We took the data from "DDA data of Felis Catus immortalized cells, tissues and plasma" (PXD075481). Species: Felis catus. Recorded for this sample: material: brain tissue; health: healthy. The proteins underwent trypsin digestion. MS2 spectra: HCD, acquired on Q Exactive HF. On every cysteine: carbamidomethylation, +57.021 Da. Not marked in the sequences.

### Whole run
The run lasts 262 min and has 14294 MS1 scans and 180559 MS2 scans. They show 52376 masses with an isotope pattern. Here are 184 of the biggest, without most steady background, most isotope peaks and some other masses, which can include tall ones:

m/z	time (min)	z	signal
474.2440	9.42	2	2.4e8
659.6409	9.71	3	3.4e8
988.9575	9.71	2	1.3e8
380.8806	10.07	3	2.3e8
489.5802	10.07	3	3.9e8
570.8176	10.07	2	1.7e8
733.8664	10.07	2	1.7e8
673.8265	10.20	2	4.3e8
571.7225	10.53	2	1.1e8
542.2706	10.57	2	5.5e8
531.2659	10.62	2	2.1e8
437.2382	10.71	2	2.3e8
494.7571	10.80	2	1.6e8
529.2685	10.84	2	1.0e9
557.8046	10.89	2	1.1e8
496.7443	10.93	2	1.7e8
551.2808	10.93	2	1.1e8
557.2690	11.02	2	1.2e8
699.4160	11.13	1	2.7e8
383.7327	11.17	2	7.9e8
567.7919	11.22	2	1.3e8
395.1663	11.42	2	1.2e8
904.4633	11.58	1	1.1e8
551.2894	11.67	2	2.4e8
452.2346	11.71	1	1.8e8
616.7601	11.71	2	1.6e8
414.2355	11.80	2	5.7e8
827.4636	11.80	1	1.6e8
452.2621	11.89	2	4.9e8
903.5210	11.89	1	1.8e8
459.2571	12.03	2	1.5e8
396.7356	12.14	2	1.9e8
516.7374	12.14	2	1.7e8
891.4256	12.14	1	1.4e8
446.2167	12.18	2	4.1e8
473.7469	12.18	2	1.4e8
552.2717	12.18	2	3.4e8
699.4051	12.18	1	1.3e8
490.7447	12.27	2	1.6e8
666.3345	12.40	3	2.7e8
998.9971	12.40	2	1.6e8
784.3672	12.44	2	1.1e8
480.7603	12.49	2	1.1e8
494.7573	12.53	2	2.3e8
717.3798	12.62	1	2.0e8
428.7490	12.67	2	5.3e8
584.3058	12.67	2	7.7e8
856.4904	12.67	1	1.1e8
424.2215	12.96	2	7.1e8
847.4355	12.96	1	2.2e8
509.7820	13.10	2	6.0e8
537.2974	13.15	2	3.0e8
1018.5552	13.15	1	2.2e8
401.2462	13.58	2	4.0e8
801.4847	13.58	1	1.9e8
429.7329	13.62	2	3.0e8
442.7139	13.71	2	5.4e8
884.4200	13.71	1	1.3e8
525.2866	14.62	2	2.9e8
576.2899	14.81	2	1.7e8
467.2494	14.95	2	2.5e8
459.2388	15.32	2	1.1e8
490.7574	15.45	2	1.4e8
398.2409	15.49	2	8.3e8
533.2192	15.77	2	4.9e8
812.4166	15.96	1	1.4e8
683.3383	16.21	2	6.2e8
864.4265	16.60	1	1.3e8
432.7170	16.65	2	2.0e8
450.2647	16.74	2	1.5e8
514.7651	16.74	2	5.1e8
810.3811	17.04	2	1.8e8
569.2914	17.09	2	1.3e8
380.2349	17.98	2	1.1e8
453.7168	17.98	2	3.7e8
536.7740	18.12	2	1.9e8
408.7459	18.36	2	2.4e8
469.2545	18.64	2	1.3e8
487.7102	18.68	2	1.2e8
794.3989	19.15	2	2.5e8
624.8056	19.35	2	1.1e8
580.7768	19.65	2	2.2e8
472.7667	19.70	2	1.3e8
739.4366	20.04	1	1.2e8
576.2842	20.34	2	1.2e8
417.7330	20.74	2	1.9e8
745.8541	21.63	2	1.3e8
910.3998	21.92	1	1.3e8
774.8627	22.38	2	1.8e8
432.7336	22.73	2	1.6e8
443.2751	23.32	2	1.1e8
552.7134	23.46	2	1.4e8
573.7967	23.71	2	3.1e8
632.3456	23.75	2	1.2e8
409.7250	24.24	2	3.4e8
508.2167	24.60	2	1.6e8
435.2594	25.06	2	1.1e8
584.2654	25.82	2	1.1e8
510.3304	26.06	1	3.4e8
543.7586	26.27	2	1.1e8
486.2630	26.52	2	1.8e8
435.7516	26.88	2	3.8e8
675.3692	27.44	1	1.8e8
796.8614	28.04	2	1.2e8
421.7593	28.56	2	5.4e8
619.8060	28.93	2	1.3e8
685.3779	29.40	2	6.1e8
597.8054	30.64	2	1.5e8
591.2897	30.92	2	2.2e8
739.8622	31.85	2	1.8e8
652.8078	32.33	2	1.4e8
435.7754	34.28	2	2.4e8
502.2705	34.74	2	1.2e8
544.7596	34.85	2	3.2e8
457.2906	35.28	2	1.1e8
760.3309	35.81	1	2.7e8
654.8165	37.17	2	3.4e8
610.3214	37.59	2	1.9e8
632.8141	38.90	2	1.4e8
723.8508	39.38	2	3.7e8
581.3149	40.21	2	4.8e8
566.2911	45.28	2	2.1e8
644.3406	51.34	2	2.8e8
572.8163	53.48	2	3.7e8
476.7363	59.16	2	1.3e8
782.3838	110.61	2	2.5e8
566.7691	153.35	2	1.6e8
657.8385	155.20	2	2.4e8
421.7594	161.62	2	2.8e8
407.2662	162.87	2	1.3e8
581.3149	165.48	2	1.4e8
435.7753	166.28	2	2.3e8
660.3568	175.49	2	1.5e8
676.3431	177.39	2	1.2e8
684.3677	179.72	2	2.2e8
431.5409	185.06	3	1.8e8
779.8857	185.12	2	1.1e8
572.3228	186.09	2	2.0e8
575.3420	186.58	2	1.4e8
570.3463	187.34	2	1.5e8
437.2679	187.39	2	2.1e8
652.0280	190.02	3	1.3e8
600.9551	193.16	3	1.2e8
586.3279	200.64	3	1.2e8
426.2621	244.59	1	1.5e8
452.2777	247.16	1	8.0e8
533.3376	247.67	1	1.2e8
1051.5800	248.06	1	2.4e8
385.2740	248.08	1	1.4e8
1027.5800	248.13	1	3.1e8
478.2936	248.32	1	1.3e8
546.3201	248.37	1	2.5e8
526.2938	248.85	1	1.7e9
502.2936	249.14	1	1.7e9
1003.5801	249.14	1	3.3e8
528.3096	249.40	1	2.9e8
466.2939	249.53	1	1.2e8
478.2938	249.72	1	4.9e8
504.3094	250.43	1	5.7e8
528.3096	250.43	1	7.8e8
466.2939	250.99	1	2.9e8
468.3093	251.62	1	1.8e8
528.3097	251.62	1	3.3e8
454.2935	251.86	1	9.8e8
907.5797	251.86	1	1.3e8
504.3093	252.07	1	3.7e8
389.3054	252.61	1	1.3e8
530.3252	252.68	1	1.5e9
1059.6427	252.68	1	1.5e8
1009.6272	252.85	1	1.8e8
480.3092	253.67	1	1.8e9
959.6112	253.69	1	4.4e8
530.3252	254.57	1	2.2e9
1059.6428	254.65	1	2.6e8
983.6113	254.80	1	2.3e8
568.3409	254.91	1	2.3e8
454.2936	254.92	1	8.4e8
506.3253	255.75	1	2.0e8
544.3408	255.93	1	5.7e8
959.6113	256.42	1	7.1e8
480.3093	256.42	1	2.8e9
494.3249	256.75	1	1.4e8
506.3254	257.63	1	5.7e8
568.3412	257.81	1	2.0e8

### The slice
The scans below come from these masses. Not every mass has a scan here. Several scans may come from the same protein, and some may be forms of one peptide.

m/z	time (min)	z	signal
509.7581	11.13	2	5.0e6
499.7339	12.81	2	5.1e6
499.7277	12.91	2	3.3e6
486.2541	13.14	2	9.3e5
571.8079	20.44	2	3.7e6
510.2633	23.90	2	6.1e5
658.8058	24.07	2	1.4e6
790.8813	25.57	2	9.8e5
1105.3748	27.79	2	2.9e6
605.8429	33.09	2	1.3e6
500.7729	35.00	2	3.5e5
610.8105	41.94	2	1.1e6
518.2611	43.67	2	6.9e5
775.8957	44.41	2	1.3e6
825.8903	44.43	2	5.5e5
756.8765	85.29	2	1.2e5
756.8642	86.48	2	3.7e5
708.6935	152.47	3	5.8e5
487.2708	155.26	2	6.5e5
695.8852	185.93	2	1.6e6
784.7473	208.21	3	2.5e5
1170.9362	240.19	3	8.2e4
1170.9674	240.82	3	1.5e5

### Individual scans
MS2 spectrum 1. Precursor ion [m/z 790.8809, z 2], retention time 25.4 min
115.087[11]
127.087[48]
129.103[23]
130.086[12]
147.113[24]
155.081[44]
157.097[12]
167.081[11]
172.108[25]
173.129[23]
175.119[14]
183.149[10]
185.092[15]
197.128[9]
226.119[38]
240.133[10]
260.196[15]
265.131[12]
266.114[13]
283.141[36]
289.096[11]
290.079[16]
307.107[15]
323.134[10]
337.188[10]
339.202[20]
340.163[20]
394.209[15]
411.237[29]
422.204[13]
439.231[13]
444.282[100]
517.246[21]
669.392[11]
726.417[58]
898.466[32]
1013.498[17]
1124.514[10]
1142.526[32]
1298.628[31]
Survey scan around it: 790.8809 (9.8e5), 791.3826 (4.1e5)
Candidate sequences:
1. GPQGVEDGDGPQPSLK, very strong
Protein: Cobalamin adenosyltransferase-like domain-containing protein (MMAB, A0ABI8AGD9)
Assignments: 127.09: a2 | 129.10: y1-H2O | 130.09: y1-NH3 | 147.11: y1 | 155.08: b2 | 157.10: int GV | 167.08: int PS-H2O | 185.09: int PS | 226.12: int PQ | 260.20: y2 | 265.13: b3-H2O | 266.11: b3-NH3 | 283.14: b3 | 323.13: b4-NH3 | 340.16: b4 | 411.24: a5 | 422.20: b5-NH3 | 439.23: b5 | 444.28: y4 | 669.39: y6 | 726.42: y7 | 898.47: y9 | 1013.50: y10 | 1124.51: y11-H2O | 1142.53: y11 | 1298.63: y13

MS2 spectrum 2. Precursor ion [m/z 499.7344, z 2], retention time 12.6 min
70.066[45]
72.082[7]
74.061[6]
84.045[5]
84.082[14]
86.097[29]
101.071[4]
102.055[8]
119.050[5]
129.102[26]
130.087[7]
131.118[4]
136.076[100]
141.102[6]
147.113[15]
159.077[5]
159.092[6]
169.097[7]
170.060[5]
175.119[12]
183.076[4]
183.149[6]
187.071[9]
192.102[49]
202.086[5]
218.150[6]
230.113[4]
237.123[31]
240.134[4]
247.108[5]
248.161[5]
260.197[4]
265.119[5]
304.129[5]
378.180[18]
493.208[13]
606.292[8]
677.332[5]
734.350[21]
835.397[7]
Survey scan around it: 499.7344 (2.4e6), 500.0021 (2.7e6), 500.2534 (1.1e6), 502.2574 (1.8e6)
Candidate sequences:
1. YTGALDCAK, very strong
Protein: Solute carrier family 25 member 20 (SLC25A20, A0ABI8AT07)
Assignments: 74.06: immonium T | 84.08: immonium K-NH3 | 86.10: immonium L/I | 129.10: y1-H2O | 130.09: y1-NH3 | 136.08: immonium Y | 147.11: y1 | 159.08: int TG | 218.15: y2 | 230.11: int TGA | 237.12: a2 | 247.11: y4++ | 265.12: b2 | 304.13: b3-H2O | 378.18: y3 | 493.21: y4 | 606.29: y5 | 677.33: y6 | 734.35: y7 | 835.40: y8

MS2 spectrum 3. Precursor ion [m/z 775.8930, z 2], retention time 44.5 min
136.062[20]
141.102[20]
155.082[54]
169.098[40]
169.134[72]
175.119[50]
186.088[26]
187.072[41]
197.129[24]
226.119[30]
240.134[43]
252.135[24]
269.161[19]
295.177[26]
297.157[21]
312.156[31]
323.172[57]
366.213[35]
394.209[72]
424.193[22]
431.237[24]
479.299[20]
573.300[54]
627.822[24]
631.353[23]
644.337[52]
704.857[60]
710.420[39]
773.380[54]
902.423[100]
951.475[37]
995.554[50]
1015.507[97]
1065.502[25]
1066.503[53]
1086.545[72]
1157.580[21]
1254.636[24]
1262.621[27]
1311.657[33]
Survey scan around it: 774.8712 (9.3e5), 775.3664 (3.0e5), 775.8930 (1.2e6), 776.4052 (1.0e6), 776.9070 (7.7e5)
Candidate sequences:
1. AAPGPAALEEAPTAER, very strong
Protein: Unc-13 homolog A (UNC13A, A0ABI7YRG9)
Assignments: 141.10: int AP-CO | 155.08: int PG | 169.10: int AP | 175.12: y1 | 226.12: int APG | 240.13: b3 | 252.14: int PGP | 269.16: a4 | 297.16: b4 | 323.17: int APGP | 366.21: a5 | 394.21: b5 | 573.30: y5 | 627.82: y12++ | 631.35: b8-H2O | 644.34: y6 | 704.86: y14++ | 773.38: y7 | 902.42: y8 | 1015.51: y9 | 1086.55: y10 | 1157.58: y11 | 1254.64: y12 | 1311.66: y13

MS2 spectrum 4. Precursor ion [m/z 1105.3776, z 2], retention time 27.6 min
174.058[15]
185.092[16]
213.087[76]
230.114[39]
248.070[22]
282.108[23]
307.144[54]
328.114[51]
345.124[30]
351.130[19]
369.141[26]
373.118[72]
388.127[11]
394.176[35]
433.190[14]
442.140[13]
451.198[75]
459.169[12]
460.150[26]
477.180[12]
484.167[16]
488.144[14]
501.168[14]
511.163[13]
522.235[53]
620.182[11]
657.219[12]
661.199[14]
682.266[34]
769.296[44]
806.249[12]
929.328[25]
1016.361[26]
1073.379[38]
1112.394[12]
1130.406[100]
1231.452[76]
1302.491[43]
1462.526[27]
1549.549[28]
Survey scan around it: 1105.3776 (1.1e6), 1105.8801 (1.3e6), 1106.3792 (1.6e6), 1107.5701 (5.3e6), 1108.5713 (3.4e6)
Candidate sequences:
1. (ac)-MDPDCSCATGGSCSCAGSCK, very strong
Protein: Metallothionein (A0ABI7W1D8)
Assignments: 174.06: b1 | 185.09: int DP-CO | 213.09: int DP | 230.11: int ATG | 248.07: int CS | 307.14: y2 | 328.11: int DPD | 373.12: int PDC | 394.18: y3 | 433.19: y4-H2O | 451.20: y4 | 460.15: int PDCS | 488.14: int DPDC | 501.17: b4 | 522.24: y5 | 620.18: int PDCSC | 661.20: b5 | 682.27: y6 | 769.30: y7 | 929.33: y8 | 1016.36: y9 | 1073.38: y10 | 1112.39: y11-H2O | 1130.41: y11 | 1231.45: y12 | 1302.49: y13 | 1462.53: y14 | 1549.55: y15

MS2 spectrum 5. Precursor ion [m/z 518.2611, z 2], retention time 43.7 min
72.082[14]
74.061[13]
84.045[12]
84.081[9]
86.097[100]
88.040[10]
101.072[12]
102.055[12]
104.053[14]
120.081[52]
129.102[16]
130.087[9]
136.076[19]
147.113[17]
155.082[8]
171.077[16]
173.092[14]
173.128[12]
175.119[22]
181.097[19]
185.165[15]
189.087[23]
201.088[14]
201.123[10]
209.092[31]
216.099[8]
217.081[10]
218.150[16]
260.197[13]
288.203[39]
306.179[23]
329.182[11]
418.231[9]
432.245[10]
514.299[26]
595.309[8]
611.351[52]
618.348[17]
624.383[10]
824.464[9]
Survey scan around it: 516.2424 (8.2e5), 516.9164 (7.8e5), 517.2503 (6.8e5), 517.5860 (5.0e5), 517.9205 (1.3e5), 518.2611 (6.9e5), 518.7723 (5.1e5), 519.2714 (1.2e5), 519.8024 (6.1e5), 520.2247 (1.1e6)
Candidate sequences:
1. (pyro)-QPDTPPELR, very strong
Protein: maleylacetoacetate isomerase (GSTZ1, A0ABI7ZPM4)
Assignments: 74.06: immonium T | 84.05: a1 | 86.10: immonium L/I | 88.04: immonium D | 101.07: immonium Q | 102.06: immonium E | 175.12: y1 | 181.10: a2 | 189.09: int DT-CO | 209.09: b2 | 217.08: int DT | 288.20: y2 | 306.18: y5++ | 514.30: y4 | 611.35: y5

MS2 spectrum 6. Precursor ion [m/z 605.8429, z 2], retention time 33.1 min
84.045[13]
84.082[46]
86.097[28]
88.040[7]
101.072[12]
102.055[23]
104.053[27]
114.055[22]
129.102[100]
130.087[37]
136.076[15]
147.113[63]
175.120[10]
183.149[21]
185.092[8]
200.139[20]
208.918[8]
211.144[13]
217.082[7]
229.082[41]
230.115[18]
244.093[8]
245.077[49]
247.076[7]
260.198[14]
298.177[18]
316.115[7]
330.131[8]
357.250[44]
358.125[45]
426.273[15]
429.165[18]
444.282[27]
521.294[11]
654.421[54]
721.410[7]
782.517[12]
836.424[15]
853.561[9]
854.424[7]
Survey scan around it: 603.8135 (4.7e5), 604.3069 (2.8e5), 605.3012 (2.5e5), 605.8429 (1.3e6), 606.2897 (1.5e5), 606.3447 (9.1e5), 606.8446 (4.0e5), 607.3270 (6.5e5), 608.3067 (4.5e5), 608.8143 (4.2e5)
Candidate sequences:
1. (ac)-ADEAKPISPLK, very strong
Protein: Solute carrier family 25 member 20 (SLC25A20, A0ABI8AT07)
Assignments: 84.05: immonium E-H2O | 84.08: immonium K-NH3 | 86.10: immonium L/I | 88.04: immonium D | 102.06: immonium E | 114.06: b1 | 129.10: y1-H2O | 130.09: y1-NH3 | 147.11: y1 | 183.15: int PI-CO | 185.09: int SP | 200.14: int AK | 211.14: int PI | 217.08: int DE-CO | 229.08: b2 | 245.08: int DE | 260.20: y2 | 298.18: int PIS | 316.12: int DEA | 330.13: a3 | 357.25: y3 | 358.13: b3 | 426.27: y4-H2O | 429.17: b4 | 444.28: y4 | 654.42: y6 | 782.52: y7 | 836.42: b8-H2O | 854.42: b8

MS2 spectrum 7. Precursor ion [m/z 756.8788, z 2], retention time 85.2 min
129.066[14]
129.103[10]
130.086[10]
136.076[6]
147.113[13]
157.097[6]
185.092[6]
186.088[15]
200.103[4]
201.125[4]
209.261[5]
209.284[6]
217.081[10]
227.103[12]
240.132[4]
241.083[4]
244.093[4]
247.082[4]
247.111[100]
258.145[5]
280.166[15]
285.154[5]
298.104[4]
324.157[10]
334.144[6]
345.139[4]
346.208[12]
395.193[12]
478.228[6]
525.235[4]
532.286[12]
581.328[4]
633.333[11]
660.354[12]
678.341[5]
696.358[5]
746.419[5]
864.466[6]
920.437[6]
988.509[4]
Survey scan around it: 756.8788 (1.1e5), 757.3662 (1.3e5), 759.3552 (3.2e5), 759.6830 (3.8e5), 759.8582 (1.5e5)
Candidate sequences:
1. (pyro)-QVGQENQLTWAQK, very strong
Protein: maleylacetoacetate isomerase (GSTZ1, A0ABI7ZPM4)
Assignments: 129.10: y1-H2O | 130.09: y1-NH3 | 147.11: y1 | 240.13: a3 | 258.15: y2-NH3 | 285.15: int VGQ | 346.21: y3 | 525.24: b5 | 532.29: y4 | 633.33: y5 | 746.42: y6 | 988.51: y8

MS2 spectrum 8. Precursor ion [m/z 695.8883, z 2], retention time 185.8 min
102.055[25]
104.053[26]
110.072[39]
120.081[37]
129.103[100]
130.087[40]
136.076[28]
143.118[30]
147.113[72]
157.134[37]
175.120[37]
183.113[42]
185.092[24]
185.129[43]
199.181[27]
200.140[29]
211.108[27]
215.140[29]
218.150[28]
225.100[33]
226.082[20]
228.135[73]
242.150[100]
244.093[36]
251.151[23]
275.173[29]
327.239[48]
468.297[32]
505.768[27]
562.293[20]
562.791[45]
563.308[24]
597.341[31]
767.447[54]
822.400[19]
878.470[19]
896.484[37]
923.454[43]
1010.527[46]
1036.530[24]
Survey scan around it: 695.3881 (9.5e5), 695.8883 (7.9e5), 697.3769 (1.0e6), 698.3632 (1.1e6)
Candidate sequences:
1. LAGLITSMETVGAK, very strong
Protein: Exocyst complex component 7 (EXOC7, A0ABI7XY91)
Assignments: 102.06: immonium E | 104.05: immonium M | 129.10: y1-H2O | 130.09: y1-NH3 | 147.11: y1 | 157.13: a2 | 185.13: b2 | 200.14: y2-H2O | 218.15: y2 | 228.14: int VGA | 242.15: b3 | 275.17: y3 | 822.40: y8 | 923.45: y9 | 1036.53: y10

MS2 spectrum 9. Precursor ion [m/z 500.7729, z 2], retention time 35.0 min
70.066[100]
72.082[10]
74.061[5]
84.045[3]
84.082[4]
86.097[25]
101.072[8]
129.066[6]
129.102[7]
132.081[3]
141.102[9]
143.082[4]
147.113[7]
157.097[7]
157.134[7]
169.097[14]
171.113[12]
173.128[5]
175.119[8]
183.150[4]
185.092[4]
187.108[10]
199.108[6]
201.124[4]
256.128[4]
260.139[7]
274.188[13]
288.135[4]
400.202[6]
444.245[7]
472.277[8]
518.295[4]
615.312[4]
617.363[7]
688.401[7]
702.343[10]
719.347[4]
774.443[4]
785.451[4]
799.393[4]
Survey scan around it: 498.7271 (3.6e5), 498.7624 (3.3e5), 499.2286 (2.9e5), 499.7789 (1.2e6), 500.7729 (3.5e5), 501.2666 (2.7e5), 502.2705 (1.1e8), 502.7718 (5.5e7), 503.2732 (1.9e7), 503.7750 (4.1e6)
Candidate sequences:
1. TWVVAPAEK, strong
Protein: Epidermal growth factor receptor pathway substrate 15 (EPS15, A0ABI7Z1M0)
Assignments: 70.07: immonium P | 72.08: immonium V | 74.06: a1 | 84.05: immonium E-H2O | 84.08: immonium K-NH3 | 129.10: y1-H2O | 147.11: y1 | 260.14: a2 | 288.14: b2 | 444.25: y4
Looks chimeric with: DVPAVEITR (2+, m/z 500.27): 175.12: y1 | 518.30: y4 | 617.36: y5 | 688.40: y6 | 785.45: y7

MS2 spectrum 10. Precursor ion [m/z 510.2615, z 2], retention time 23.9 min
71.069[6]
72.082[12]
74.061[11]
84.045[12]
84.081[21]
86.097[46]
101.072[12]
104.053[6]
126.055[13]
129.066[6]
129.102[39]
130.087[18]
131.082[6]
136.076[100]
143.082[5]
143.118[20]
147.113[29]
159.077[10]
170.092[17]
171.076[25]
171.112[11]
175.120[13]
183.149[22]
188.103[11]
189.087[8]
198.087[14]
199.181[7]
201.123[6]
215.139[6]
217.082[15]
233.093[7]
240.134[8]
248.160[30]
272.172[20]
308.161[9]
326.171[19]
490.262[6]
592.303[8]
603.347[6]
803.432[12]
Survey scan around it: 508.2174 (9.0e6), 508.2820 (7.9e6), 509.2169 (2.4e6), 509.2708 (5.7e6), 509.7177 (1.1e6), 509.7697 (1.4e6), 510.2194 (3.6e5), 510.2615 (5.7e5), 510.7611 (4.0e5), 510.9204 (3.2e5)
Candidate sequences:
1. TDAEELVSR, strong
Protein: EF-hand domain-containing protein (MICU3, A0ABI7YCN1)
Assignments: 72.08: immonium V | 74.06: a1 | 84.05: immonium E-H2O | 86.10: immonium L/I | 175.12: y1 | 189.09: a2 | 217.08: b2 | 603.35: y5 | 803.43: y7

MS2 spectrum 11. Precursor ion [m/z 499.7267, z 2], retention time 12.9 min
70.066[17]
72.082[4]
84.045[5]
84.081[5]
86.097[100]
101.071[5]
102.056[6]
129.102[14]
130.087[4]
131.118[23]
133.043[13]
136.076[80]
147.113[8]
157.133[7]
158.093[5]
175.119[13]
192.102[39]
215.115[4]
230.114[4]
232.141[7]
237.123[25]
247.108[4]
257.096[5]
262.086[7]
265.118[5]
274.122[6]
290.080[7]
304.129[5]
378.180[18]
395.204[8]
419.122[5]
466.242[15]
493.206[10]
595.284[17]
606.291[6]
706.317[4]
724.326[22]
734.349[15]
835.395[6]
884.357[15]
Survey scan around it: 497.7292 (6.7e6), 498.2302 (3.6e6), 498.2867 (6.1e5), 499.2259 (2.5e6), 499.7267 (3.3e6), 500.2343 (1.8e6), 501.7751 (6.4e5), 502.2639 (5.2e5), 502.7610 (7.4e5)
The same precursor as scan 2 and at about the same time. Recurring here: scan 2's b2, y1, y3, y4, y4++, y5, y7 and y8.
Candidate sequences:
1. YTGALDCAK, strong
Protein: Solute carrier family 25 member 20 (SLC25A20, A0ABI8AT07)
Assignments: 84.08: immonium K-NH3 | 86.10: immonium L/I | 129.10: y1-H2O | 130.09: y1-NH3 | 133.04: immonium C(cam) | 136.08: immonium Y | 147.11: y1 | 230.11: int TGA | 237.12: a2 | 247.11: y4++ | 265.12: b2 | 304.13: b3-H2O | 378.18: y3 | 493.21: y4 | 606.29: y5 | 734.35: y7 | 835.40: y8
Looks chimeric with: ICEEAYGR (2+, m/z 499.22): 175.12: y1 | 232.14: y2 | 274.12: b2 | 395.20: y3 | 466.24: y4 | 595.28: y5 | 724.33: y6 | 884.36: y7

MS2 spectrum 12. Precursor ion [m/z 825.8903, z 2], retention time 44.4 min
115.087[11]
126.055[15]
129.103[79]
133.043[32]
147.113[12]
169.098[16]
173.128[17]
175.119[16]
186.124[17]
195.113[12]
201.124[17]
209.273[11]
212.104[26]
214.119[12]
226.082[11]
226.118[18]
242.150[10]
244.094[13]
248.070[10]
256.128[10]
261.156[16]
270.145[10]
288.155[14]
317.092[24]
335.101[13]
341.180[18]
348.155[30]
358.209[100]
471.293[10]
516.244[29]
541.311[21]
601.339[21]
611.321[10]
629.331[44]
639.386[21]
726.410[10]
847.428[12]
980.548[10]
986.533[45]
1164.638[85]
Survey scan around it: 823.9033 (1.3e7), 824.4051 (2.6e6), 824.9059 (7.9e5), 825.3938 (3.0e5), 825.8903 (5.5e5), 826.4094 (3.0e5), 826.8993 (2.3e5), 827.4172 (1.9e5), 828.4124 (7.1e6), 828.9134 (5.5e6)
Candidate sequences:
1. SSCSSGVPYSPAIPNK, very strong
Protein: Exocyst complex component 7 (EXOC7, A0ABI7XY91)
Assignments: 129.10: y1-H2O | 133.04: immonium C(cam) | 147.11: y1 | 256.13: int SPA | 261.16: y2 | 317.09: b3-H2O | 335.10: b3 | 341.18: y3-NH3 | 348.16: int PYS | 358.21: y3 | 471.29: y4 | 516.24: int PYSPA | 629.33: int PYSPAI | 639.39: y6 | 726.41: y7 | 986.53: y9

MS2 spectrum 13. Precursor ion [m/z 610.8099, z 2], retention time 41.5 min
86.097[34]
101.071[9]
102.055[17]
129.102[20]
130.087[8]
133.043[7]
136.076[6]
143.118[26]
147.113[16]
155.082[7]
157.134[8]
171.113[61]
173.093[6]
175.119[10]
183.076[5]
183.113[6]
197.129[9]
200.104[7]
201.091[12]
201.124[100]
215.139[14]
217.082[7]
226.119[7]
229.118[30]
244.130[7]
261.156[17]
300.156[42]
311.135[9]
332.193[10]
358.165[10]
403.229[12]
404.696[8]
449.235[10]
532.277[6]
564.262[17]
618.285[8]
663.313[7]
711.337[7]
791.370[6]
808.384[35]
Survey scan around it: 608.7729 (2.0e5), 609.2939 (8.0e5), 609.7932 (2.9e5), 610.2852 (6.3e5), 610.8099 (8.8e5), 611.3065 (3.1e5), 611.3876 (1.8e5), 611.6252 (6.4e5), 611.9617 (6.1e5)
Candidate sequences: unidentified

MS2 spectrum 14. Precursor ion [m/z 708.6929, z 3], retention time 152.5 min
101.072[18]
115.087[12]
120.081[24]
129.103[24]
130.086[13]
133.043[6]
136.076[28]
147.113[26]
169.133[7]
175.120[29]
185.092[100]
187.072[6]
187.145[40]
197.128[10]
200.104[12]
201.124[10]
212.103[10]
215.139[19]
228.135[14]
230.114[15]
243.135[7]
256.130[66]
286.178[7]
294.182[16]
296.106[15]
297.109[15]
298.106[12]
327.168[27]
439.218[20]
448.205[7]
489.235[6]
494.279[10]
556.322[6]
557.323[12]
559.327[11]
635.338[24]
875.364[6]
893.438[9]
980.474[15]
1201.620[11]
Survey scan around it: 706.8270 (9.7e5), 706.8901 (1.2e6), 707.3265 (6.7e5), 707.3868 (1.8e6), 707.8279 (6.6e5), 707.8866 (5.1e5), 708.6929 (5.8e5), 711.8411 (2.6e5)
Candidate sequences:
1. (ac)-AAAAQFSLTQLSSGNPVYEK, strong
Protein: Epidermal growth factor receptor pathway substrate 15 (EPS15, A0ABI7Z1M0)
Assignments: 101.07: immonium Q | 120.08: immonium F | 129.10: y1-H2O | 130.09: y1-NH3 | 136.08: immonium Y | 147.11: y1 | 169.13: int PV-CO | 185.09: b2 | 187.15: int LT-CO | 197.13: int PV | 200.10: int AQ | 201.12: int SL | 212.10: int NP | 215.14: int LT | 228.14: a3 | 230.11: int TQ | 256.13: b3 | 327.17: b4 | 439.22: y3 | 489.24: int PVYE | 635.34: y5 | 893.44: y8 | 980.47: y9

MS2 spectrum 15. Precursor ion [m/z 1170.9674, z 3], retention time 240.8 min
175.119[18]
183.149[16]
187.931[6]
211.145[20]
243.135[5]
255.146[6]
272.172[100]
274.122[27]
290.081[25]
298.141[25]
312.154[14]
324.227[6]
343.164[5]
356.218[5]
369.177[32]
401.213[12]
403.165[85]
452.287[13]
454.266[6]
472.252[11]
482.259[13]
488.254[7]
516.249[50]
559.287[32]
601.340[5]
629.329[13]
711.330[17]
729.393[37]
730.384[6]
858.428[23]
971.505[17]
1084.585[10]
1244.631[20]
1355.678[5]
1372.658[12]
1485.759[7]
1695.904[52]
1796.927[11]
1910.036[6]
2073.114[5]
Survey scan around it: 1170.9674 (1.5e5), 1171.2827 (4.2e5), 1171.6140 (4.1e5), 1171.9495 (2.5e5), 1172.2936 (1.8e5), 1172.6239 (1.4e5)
Candidate sequences:
1. ICELLPEAAINDVYLTPLLQCLIEGLSAEPR, strong
Protein: Importin N-terminal domain-containing protein (KPNB1, A0ABI7XTL7)
Assignments: 175.12: y1 | 183.15: int LP-CO | 211.15: int LP | 243.14: int EL | 255.15: y2-NH3 | 272.17: y2 | 274.12: b2 | 290.08: int CE | 298.14: int PEA | 324.23: int LLP | 356.22: int ELL | 369.18: int PEAA | 401.21: y3 | 403.17: b3 | 452.29: int PLLQ | 472.25: y4 | 482.26: int PEAAI | 488.25: a4 | 516.25: b4 | 559.29: y5 | 601.34: a5 | 629.33: b5 | 729.39: y7 | 858.43: y8 | 971.51: y9 | 1084.59: y10 | 1244.63: y11 | 1355.68: y12-NH3 | 1485.76: y13 | 1695.90: y15 | 1796.93: y16 | 1910.04: y17 | 2073.11: y18

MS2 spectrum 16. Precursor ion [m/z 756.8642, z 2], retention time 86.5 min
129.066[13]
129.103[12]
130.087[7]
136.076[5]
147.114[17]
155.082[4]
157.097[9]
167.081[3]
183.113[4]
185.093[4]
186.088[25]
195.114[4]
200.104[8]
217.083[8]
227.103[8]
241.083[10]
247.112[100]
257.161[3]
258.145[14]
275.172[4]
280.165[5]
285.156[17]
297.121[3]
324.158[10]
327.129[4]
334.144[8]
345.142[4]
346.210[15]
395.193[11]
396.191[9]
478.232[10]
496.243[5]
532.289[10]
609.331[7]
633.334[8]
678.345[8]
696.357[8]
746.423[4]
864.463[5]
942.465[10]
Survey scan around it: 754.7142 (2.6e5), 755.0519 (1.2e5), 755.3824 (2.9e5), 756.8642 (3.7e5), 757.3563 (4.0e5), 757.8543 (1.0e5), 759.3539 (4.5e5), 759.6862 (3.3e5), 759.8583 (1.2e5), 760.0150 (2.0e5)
The same precursor as scan 7. Recurring here: that scan's y1, y3, y4, y5 and y6.
Candidate sequences:
1. (pyro)-QVGQENQLTWAQK, strong
Protein: maleylacetoacetate isomerase (GSTZ1, A0ABI7ZPM4)
Assignments: 129.10: y1-H2O | 130.09: y1-NH3 | 147.11: y1 | 183.11: a2 | 257.16: y2-H2O | 258.15: y2-NH3 | 275.17: y2 | 285.16: int VGQ | 346.21: y3 | 396.19: b4 | 532.29: y4 | 633.33: y5 | 746.42: y6

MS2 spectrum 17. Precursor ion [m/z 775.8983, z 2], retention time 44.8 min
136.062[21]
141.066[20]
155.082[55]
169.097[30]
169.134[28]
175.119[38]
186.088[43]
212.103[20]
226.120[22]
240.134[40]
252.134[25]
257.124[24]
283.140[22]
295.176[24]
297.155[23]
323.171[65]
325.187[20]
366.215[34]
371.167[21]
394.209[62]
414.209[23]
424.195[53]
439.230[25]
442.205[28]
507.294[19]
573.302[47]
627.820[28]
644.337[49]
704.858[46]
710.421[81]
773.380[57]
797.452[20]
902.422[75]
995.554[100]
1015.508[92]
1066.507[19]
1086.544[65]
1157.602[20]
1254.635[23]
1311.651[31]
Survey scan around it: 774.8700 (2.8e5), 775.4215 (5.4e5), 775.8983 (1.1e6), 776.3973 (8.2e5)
Same precursor as scan 3 and at about the same time. Recurring here: that scan's y7, y8, y9, y10, y12, y12++, y13 and y14++.
Candidate sequences:
1. AAPGPAALEEAPTAER, very strong
Protein: Unc-13 homolog A (UNC13A, A0ABI7YRG9)
Assignments: 155.08: int PG | 169.10: int AP | 175.12: y1 | 226.12: int APG | 240.13: b3 | 252.13: int PGP | 297.16: b4 | 323.17: int APGP | 366.22: a5 | 394.21: b5 | 507.29: int PGPAAL | 573.30: y5 | 627.82: y12++ | 644.34: y6 | 704.86: y14++ | 773.38: y7 | 902.42: y8 | 1015.51: y9 | 1086.54: y10 | 1254.64: y12 | 1311.65: y13

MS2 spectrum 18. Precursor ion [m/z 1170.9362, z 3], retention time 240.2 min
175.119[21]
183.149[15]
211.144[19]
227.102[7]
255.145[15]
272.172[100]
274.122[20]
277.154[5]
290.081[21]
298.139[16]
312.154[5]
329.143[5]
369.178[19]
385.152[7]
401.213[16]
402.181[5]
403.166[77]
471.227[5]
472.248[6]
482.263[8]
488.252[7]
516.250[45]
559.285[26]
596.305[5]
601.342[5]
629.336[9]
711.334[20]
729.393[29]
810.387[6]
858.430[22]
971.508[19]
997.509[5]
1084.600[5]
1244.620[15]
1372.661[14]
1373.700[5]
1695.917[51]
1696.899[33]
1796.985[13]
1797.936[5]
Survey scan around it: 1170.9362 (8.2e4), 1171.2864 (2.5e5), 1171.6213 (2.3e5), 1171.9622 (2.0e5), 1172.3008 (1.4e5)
The same precursor as scan 15. Recurring here: that scan's y4, y5, y7, y8, y9, y10, y11 and y15.
Candidate sequences:
1. ICELLPEAAINDVYLTPLLQCLIEGLSAEPR, very strong
Protein: Importin N-terminal domain-containing protein (KPNB1, A0ABI7XTL7)
Assignments: 175.12: y1 | 183.15: int LP-CO | 211.14: int LP | 227.10: int PE | 255.15: y2-NH3 | 272.17: y2 | 274.12: b2 | 277.15: int YL | 290.08: int CE | 298.14: int PEA | 329.14: int NDV | 369.18: int PEAA | 385.15: b3-H2O | 401.21: y3 | 402.18: int LQC | 403.17: b3 | 472.25: y4 | 482.26: int PEAAI | 488.25: a4 | 516.25: b4 | 559.29: y5 | 596.31: int PEAAIN | 601.34: a5 | 629.34: b5 | 729.39: y7 | 858.43: y8 | 971.51: y9 | 997.51: b9 | 1084.60: y10 | 1244.62: y11 | 1695.92: y15 | 1796.99: y16 | 1797.94: b16-H2O

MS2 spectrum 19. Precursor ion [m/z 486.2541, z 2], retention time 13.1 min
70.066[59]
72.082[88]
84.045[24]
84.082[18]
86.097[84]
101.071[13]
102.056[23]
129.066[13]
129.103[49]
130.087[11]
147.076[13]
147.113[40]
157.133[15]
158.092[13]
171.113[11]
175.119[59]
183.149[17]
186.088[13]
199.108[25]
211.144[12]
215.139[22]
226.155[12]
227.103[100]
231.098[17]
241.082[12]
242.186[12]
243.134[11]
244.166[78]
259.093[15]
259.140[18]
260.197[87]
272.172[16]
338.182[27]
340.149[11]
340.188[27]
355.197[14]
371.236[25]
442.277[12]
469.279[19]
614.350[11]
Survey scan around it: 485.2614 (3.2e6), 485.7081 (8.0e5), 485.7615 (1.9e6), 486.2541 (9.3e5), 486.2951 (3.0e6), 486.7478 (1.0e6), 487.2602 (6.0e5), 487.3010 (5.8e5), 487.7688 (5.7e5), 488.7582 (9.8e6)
Candidate sequences:
1. EEVAVAEPK, very strong
Protein: Unc-13 homolog A (UNC13A, A0ABI7YRG9)
Assignments: 70.07: immonium P | 72.08: immonium V | 84.05: immonium E-H2O | 84.08: immonium K-NH3 | 102.06: a1 | 129.10: y1-H2O | 130.09: y1-NH3 | 147.11: y1 | 226.16: y2-H2O | 231.10: a2 | 241.08: b2-H2O | 244.17: y2 | 259.09: b2 | 340.15: b3-H2O | 355.20: y3-H2O | 614.35: y6

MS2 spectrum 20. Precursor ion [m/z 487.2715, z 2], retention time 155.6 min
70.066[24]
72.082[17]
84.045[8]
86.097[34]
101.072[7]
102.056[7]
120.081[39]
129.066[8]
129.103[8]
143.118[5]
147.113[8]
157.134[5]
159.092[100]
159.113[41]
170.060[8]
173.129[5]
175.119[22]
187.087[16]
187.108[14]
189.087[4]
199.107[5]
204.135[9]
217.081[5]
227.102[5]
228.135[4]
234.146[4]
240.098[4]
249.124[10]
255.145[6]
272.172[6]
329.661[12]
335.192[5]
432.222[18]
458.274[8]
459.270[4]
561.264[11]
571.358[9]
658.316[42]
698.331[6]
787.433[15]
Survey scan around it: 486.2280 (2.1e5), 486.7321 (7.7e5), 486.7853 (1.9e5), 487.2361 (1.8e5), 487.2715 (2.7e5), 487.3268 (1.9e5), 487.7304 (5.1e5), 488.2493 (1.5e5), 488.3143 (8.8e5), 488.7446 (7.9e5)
Candidate sequences:
1. SVSELSVPR, very strong
Protein: Solute carrier family 25 member 20 (SLC25A20, A0ABI8AT07)
Assignments: 70.07: immonium P | 72.08: immonium V | 84.05: immonium E-H2O | 86.10: immonium L/I | 102.06: immonium E | 159.11: a2 | 175.12: y1 | 187.11: b2 | 255.15: y2-NH3 | 272.17: y2 | 458.27: y4 | 571.36: y5 | 787.43: y7

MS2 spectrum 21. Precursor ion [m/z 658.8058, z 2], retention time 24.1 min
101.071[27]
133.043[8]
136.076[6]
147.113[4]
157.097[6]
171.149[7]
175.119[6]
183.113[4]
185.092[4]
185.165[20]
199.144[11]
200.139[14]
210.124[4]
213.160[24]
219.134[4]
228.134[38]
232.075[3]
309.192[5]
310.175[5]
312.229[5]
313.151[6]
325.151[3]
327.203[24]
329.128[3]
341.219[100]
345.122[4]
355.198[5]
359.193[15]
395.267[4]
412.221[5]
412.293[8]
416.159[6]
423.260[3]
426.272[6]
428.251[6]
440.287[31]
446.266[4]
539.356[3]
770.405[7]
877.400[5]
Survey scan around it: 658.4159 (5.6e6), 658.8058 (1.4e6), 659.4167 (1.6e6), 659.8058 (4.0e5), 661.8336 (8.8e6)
Candidate sequences:
1. SPCAMPSQVPDK, strong
Protein: Astrotactin 1 (ASTN1, A0ABI7WJK3)
Assignments: 101.07: immonium Q | 133.04: immonium C(cam) | 147.11: y1 | 157.10: a2 | 185.09: b2 | 345.12: b3 | 359.19: y3 | 416.16: b4 | 770.41: y7

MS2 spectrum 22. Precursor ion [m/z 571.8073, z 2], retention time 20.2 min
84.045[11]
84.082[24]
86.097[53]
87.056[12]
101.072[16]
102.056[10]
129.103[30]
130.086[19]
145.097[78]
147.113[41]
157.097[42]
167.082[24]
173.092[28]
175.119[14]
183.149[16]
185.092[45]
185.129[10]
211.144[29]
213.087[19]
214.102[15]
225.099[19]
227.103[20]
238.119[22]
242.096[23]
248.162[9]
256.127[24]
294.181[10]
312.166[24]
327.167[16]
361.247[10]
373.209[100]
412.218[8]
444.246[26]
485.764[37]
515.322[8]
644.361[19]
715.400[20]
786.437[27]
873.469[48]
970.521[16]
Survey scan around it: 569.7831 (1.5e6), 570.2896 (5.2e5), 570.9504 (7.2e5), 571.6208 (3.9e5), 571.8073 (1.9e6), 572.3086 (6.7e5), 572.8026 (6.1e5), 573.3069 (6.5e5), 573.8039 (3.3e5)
Candidate sequences:
1. TAPSAASLAPEK, very strong
Protein: Leukocyte receptor cluster member 4 (MBOAT7, A0ABI8AN35)
Assignments: 84.05: immonium E-H2O | 84.08: immonium K-NH3 | 86.10: immonium L/I | 102.06: immonium E | 129.10: y1-H2O | 130.09: y1-NH3 | 145.10: a2 | 147.11: y1 | 157.10: int PS-CO | 167.08: int PS-H2O | 173.09: b2 | 185.09: int PS | 185.13: int LA | 227.10: int PE | 238.12: int APS-H2O | 256.13: int APS | 327.17: int APSA | 373.21: y3 | 444.25: y4 | 485.76: y10++ | 644.36: y6 | 715.40: y7 | 786.44: y8 | 873.47: y9 | 970.52: y10

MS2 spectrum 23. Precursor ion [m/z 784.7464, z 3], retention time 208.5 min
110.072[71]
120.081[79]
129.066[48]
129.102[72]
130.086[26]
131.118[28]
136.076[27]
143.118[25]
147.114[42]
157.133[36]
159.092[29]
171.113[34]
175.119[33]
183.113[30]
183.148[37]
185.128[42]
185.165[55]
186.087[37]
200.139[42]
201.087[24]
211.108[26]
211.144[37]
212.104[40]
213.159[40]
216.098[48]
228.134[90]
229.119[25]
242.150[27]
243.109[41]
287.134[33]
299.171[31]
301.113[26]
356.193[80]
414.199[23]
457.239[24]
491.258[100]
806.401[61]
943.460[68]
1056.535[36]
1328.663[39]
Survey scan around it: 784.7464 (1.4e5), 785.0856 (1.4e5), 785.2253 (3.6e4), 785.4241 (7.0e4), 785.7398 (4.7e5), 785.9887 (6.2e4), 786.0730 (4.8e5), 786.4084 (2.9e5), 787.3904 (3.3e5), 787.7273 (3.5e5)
Candidate sequences:
1. LNQVAVSQALSNALHSLDGATSR, strong
Protein: Astrotactin 1 (ASTN1, A0ABI7WJK3)
Assignments: 110.07: immonium H | 175.12: y1 | 200.14: a2 | 211.11: b2-NH3 | 228.13: b2 | 287.13: int SQA | 299.17: int QVA | 356.19: b3 | 491.26: y5 | 806.40: y8 | 943.46: y9 | 1056.54: y10 | 1328.66: y13

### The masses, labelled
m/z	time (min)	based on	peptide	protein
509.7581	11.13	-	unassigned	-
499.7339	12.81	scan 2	YTGALDCAK	SLC25A20
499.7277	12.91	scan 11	YTGALDCAK	SLC25A20
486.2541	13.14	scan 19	EEVAVAEPK	UNC13A
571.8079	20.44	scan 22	TAPSAASLAPEK	MBOAT7
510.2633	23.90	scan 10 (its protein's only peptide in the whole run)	TDAEELVSR	MICU3 (rests on one peptide)
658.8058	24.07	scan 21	SPCAMPSQVPDK	ASTN1
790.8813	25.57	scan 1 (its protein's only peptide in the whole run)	GPQGVEDGDGPQPSLK	MMAB (rests on one peptide)
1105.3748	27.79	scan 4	(ac)-MDPDCSCATGGSCSCAGSCK	Metallothionein (A0ABI7W1D8)
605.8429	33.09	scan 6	(ac)-ADEAKPISPLK	SLC25A20
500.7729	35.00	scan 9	TWVVAPAEK	EPS15
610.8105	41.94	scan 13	unassigned	-
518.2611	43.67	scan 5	(pyro)-QPDTPPELR	GSTZ1
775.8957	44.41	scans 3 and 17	AAPGPAALEEAPTAER	UNC13A
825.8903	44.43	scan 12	SSCSSGVPYSPAIPNK	EXOC7
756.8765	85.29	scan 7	(pyro)-QVGQENQLTWAQK	GSTZ1
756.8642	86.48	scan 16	(pyro)-QVGQENQLTWAQK	GSTZ1
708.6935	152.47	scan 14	(ac)-AAAAQFSLTQLSSGNPVYEK	EPS15
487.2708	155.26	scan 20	SVSELSVPR	SLC25A20
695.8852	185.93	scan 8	LAGLITSMETVGAK	EXOC7
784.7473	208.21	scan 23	LNQVAVSQALSNALHSLDGATSR	ASTN1
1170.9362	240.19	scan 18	ICELLPEAAINDVYLTPLLQCLIEGLSAEPR	KPNB1
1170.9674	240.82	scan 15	ICELLPEAAINDVYLTPLLQCLIEGLSAEPR	KPNB1

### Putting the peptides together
- Scans 2, 6, 11 and 20: 3 peptides of Solute carrier family 25 member 20 (SLC25A20, A0ABI8AT07). These scans cover residues 2-12, 149-157 and 203-211 of its 301 residues.
- Scans 3, 17 and 19: 2 peptides of Unc-13 homolog A (UNC13A, A0ABI7YRG9). These scans cover residues 385-393 and 424-439 of its 1745 residues.
- Scans 5, 7 and 16: 2 peptides of maleylacetoacetate isomerase (GSTZ1, A0ABI7ZPM4). These scans cover residues 128-140 and 214-222 of its 223 residues.
- Scans 8 and 12: 2 peptides of Exocyst complex component 7 (EXOC7, A0ABI7XY91). These scans cover residues 281-296 and 473-486 of its 747 residues.
- Scans 9 and 14: 2 peptides of Epidermal growth factor receptor pathway substrate 15 (EPS15, A0ABI7Z1M0). These scans cover residues 2-21 and 201-209 of its 886 residues.
- Scans 21 and 23: 2 peptides of Astrotactin 1 (ASTN1, A0ABI7WJK3). These scans cover residues 828-850 and 1099-1110 of its 1302 residues.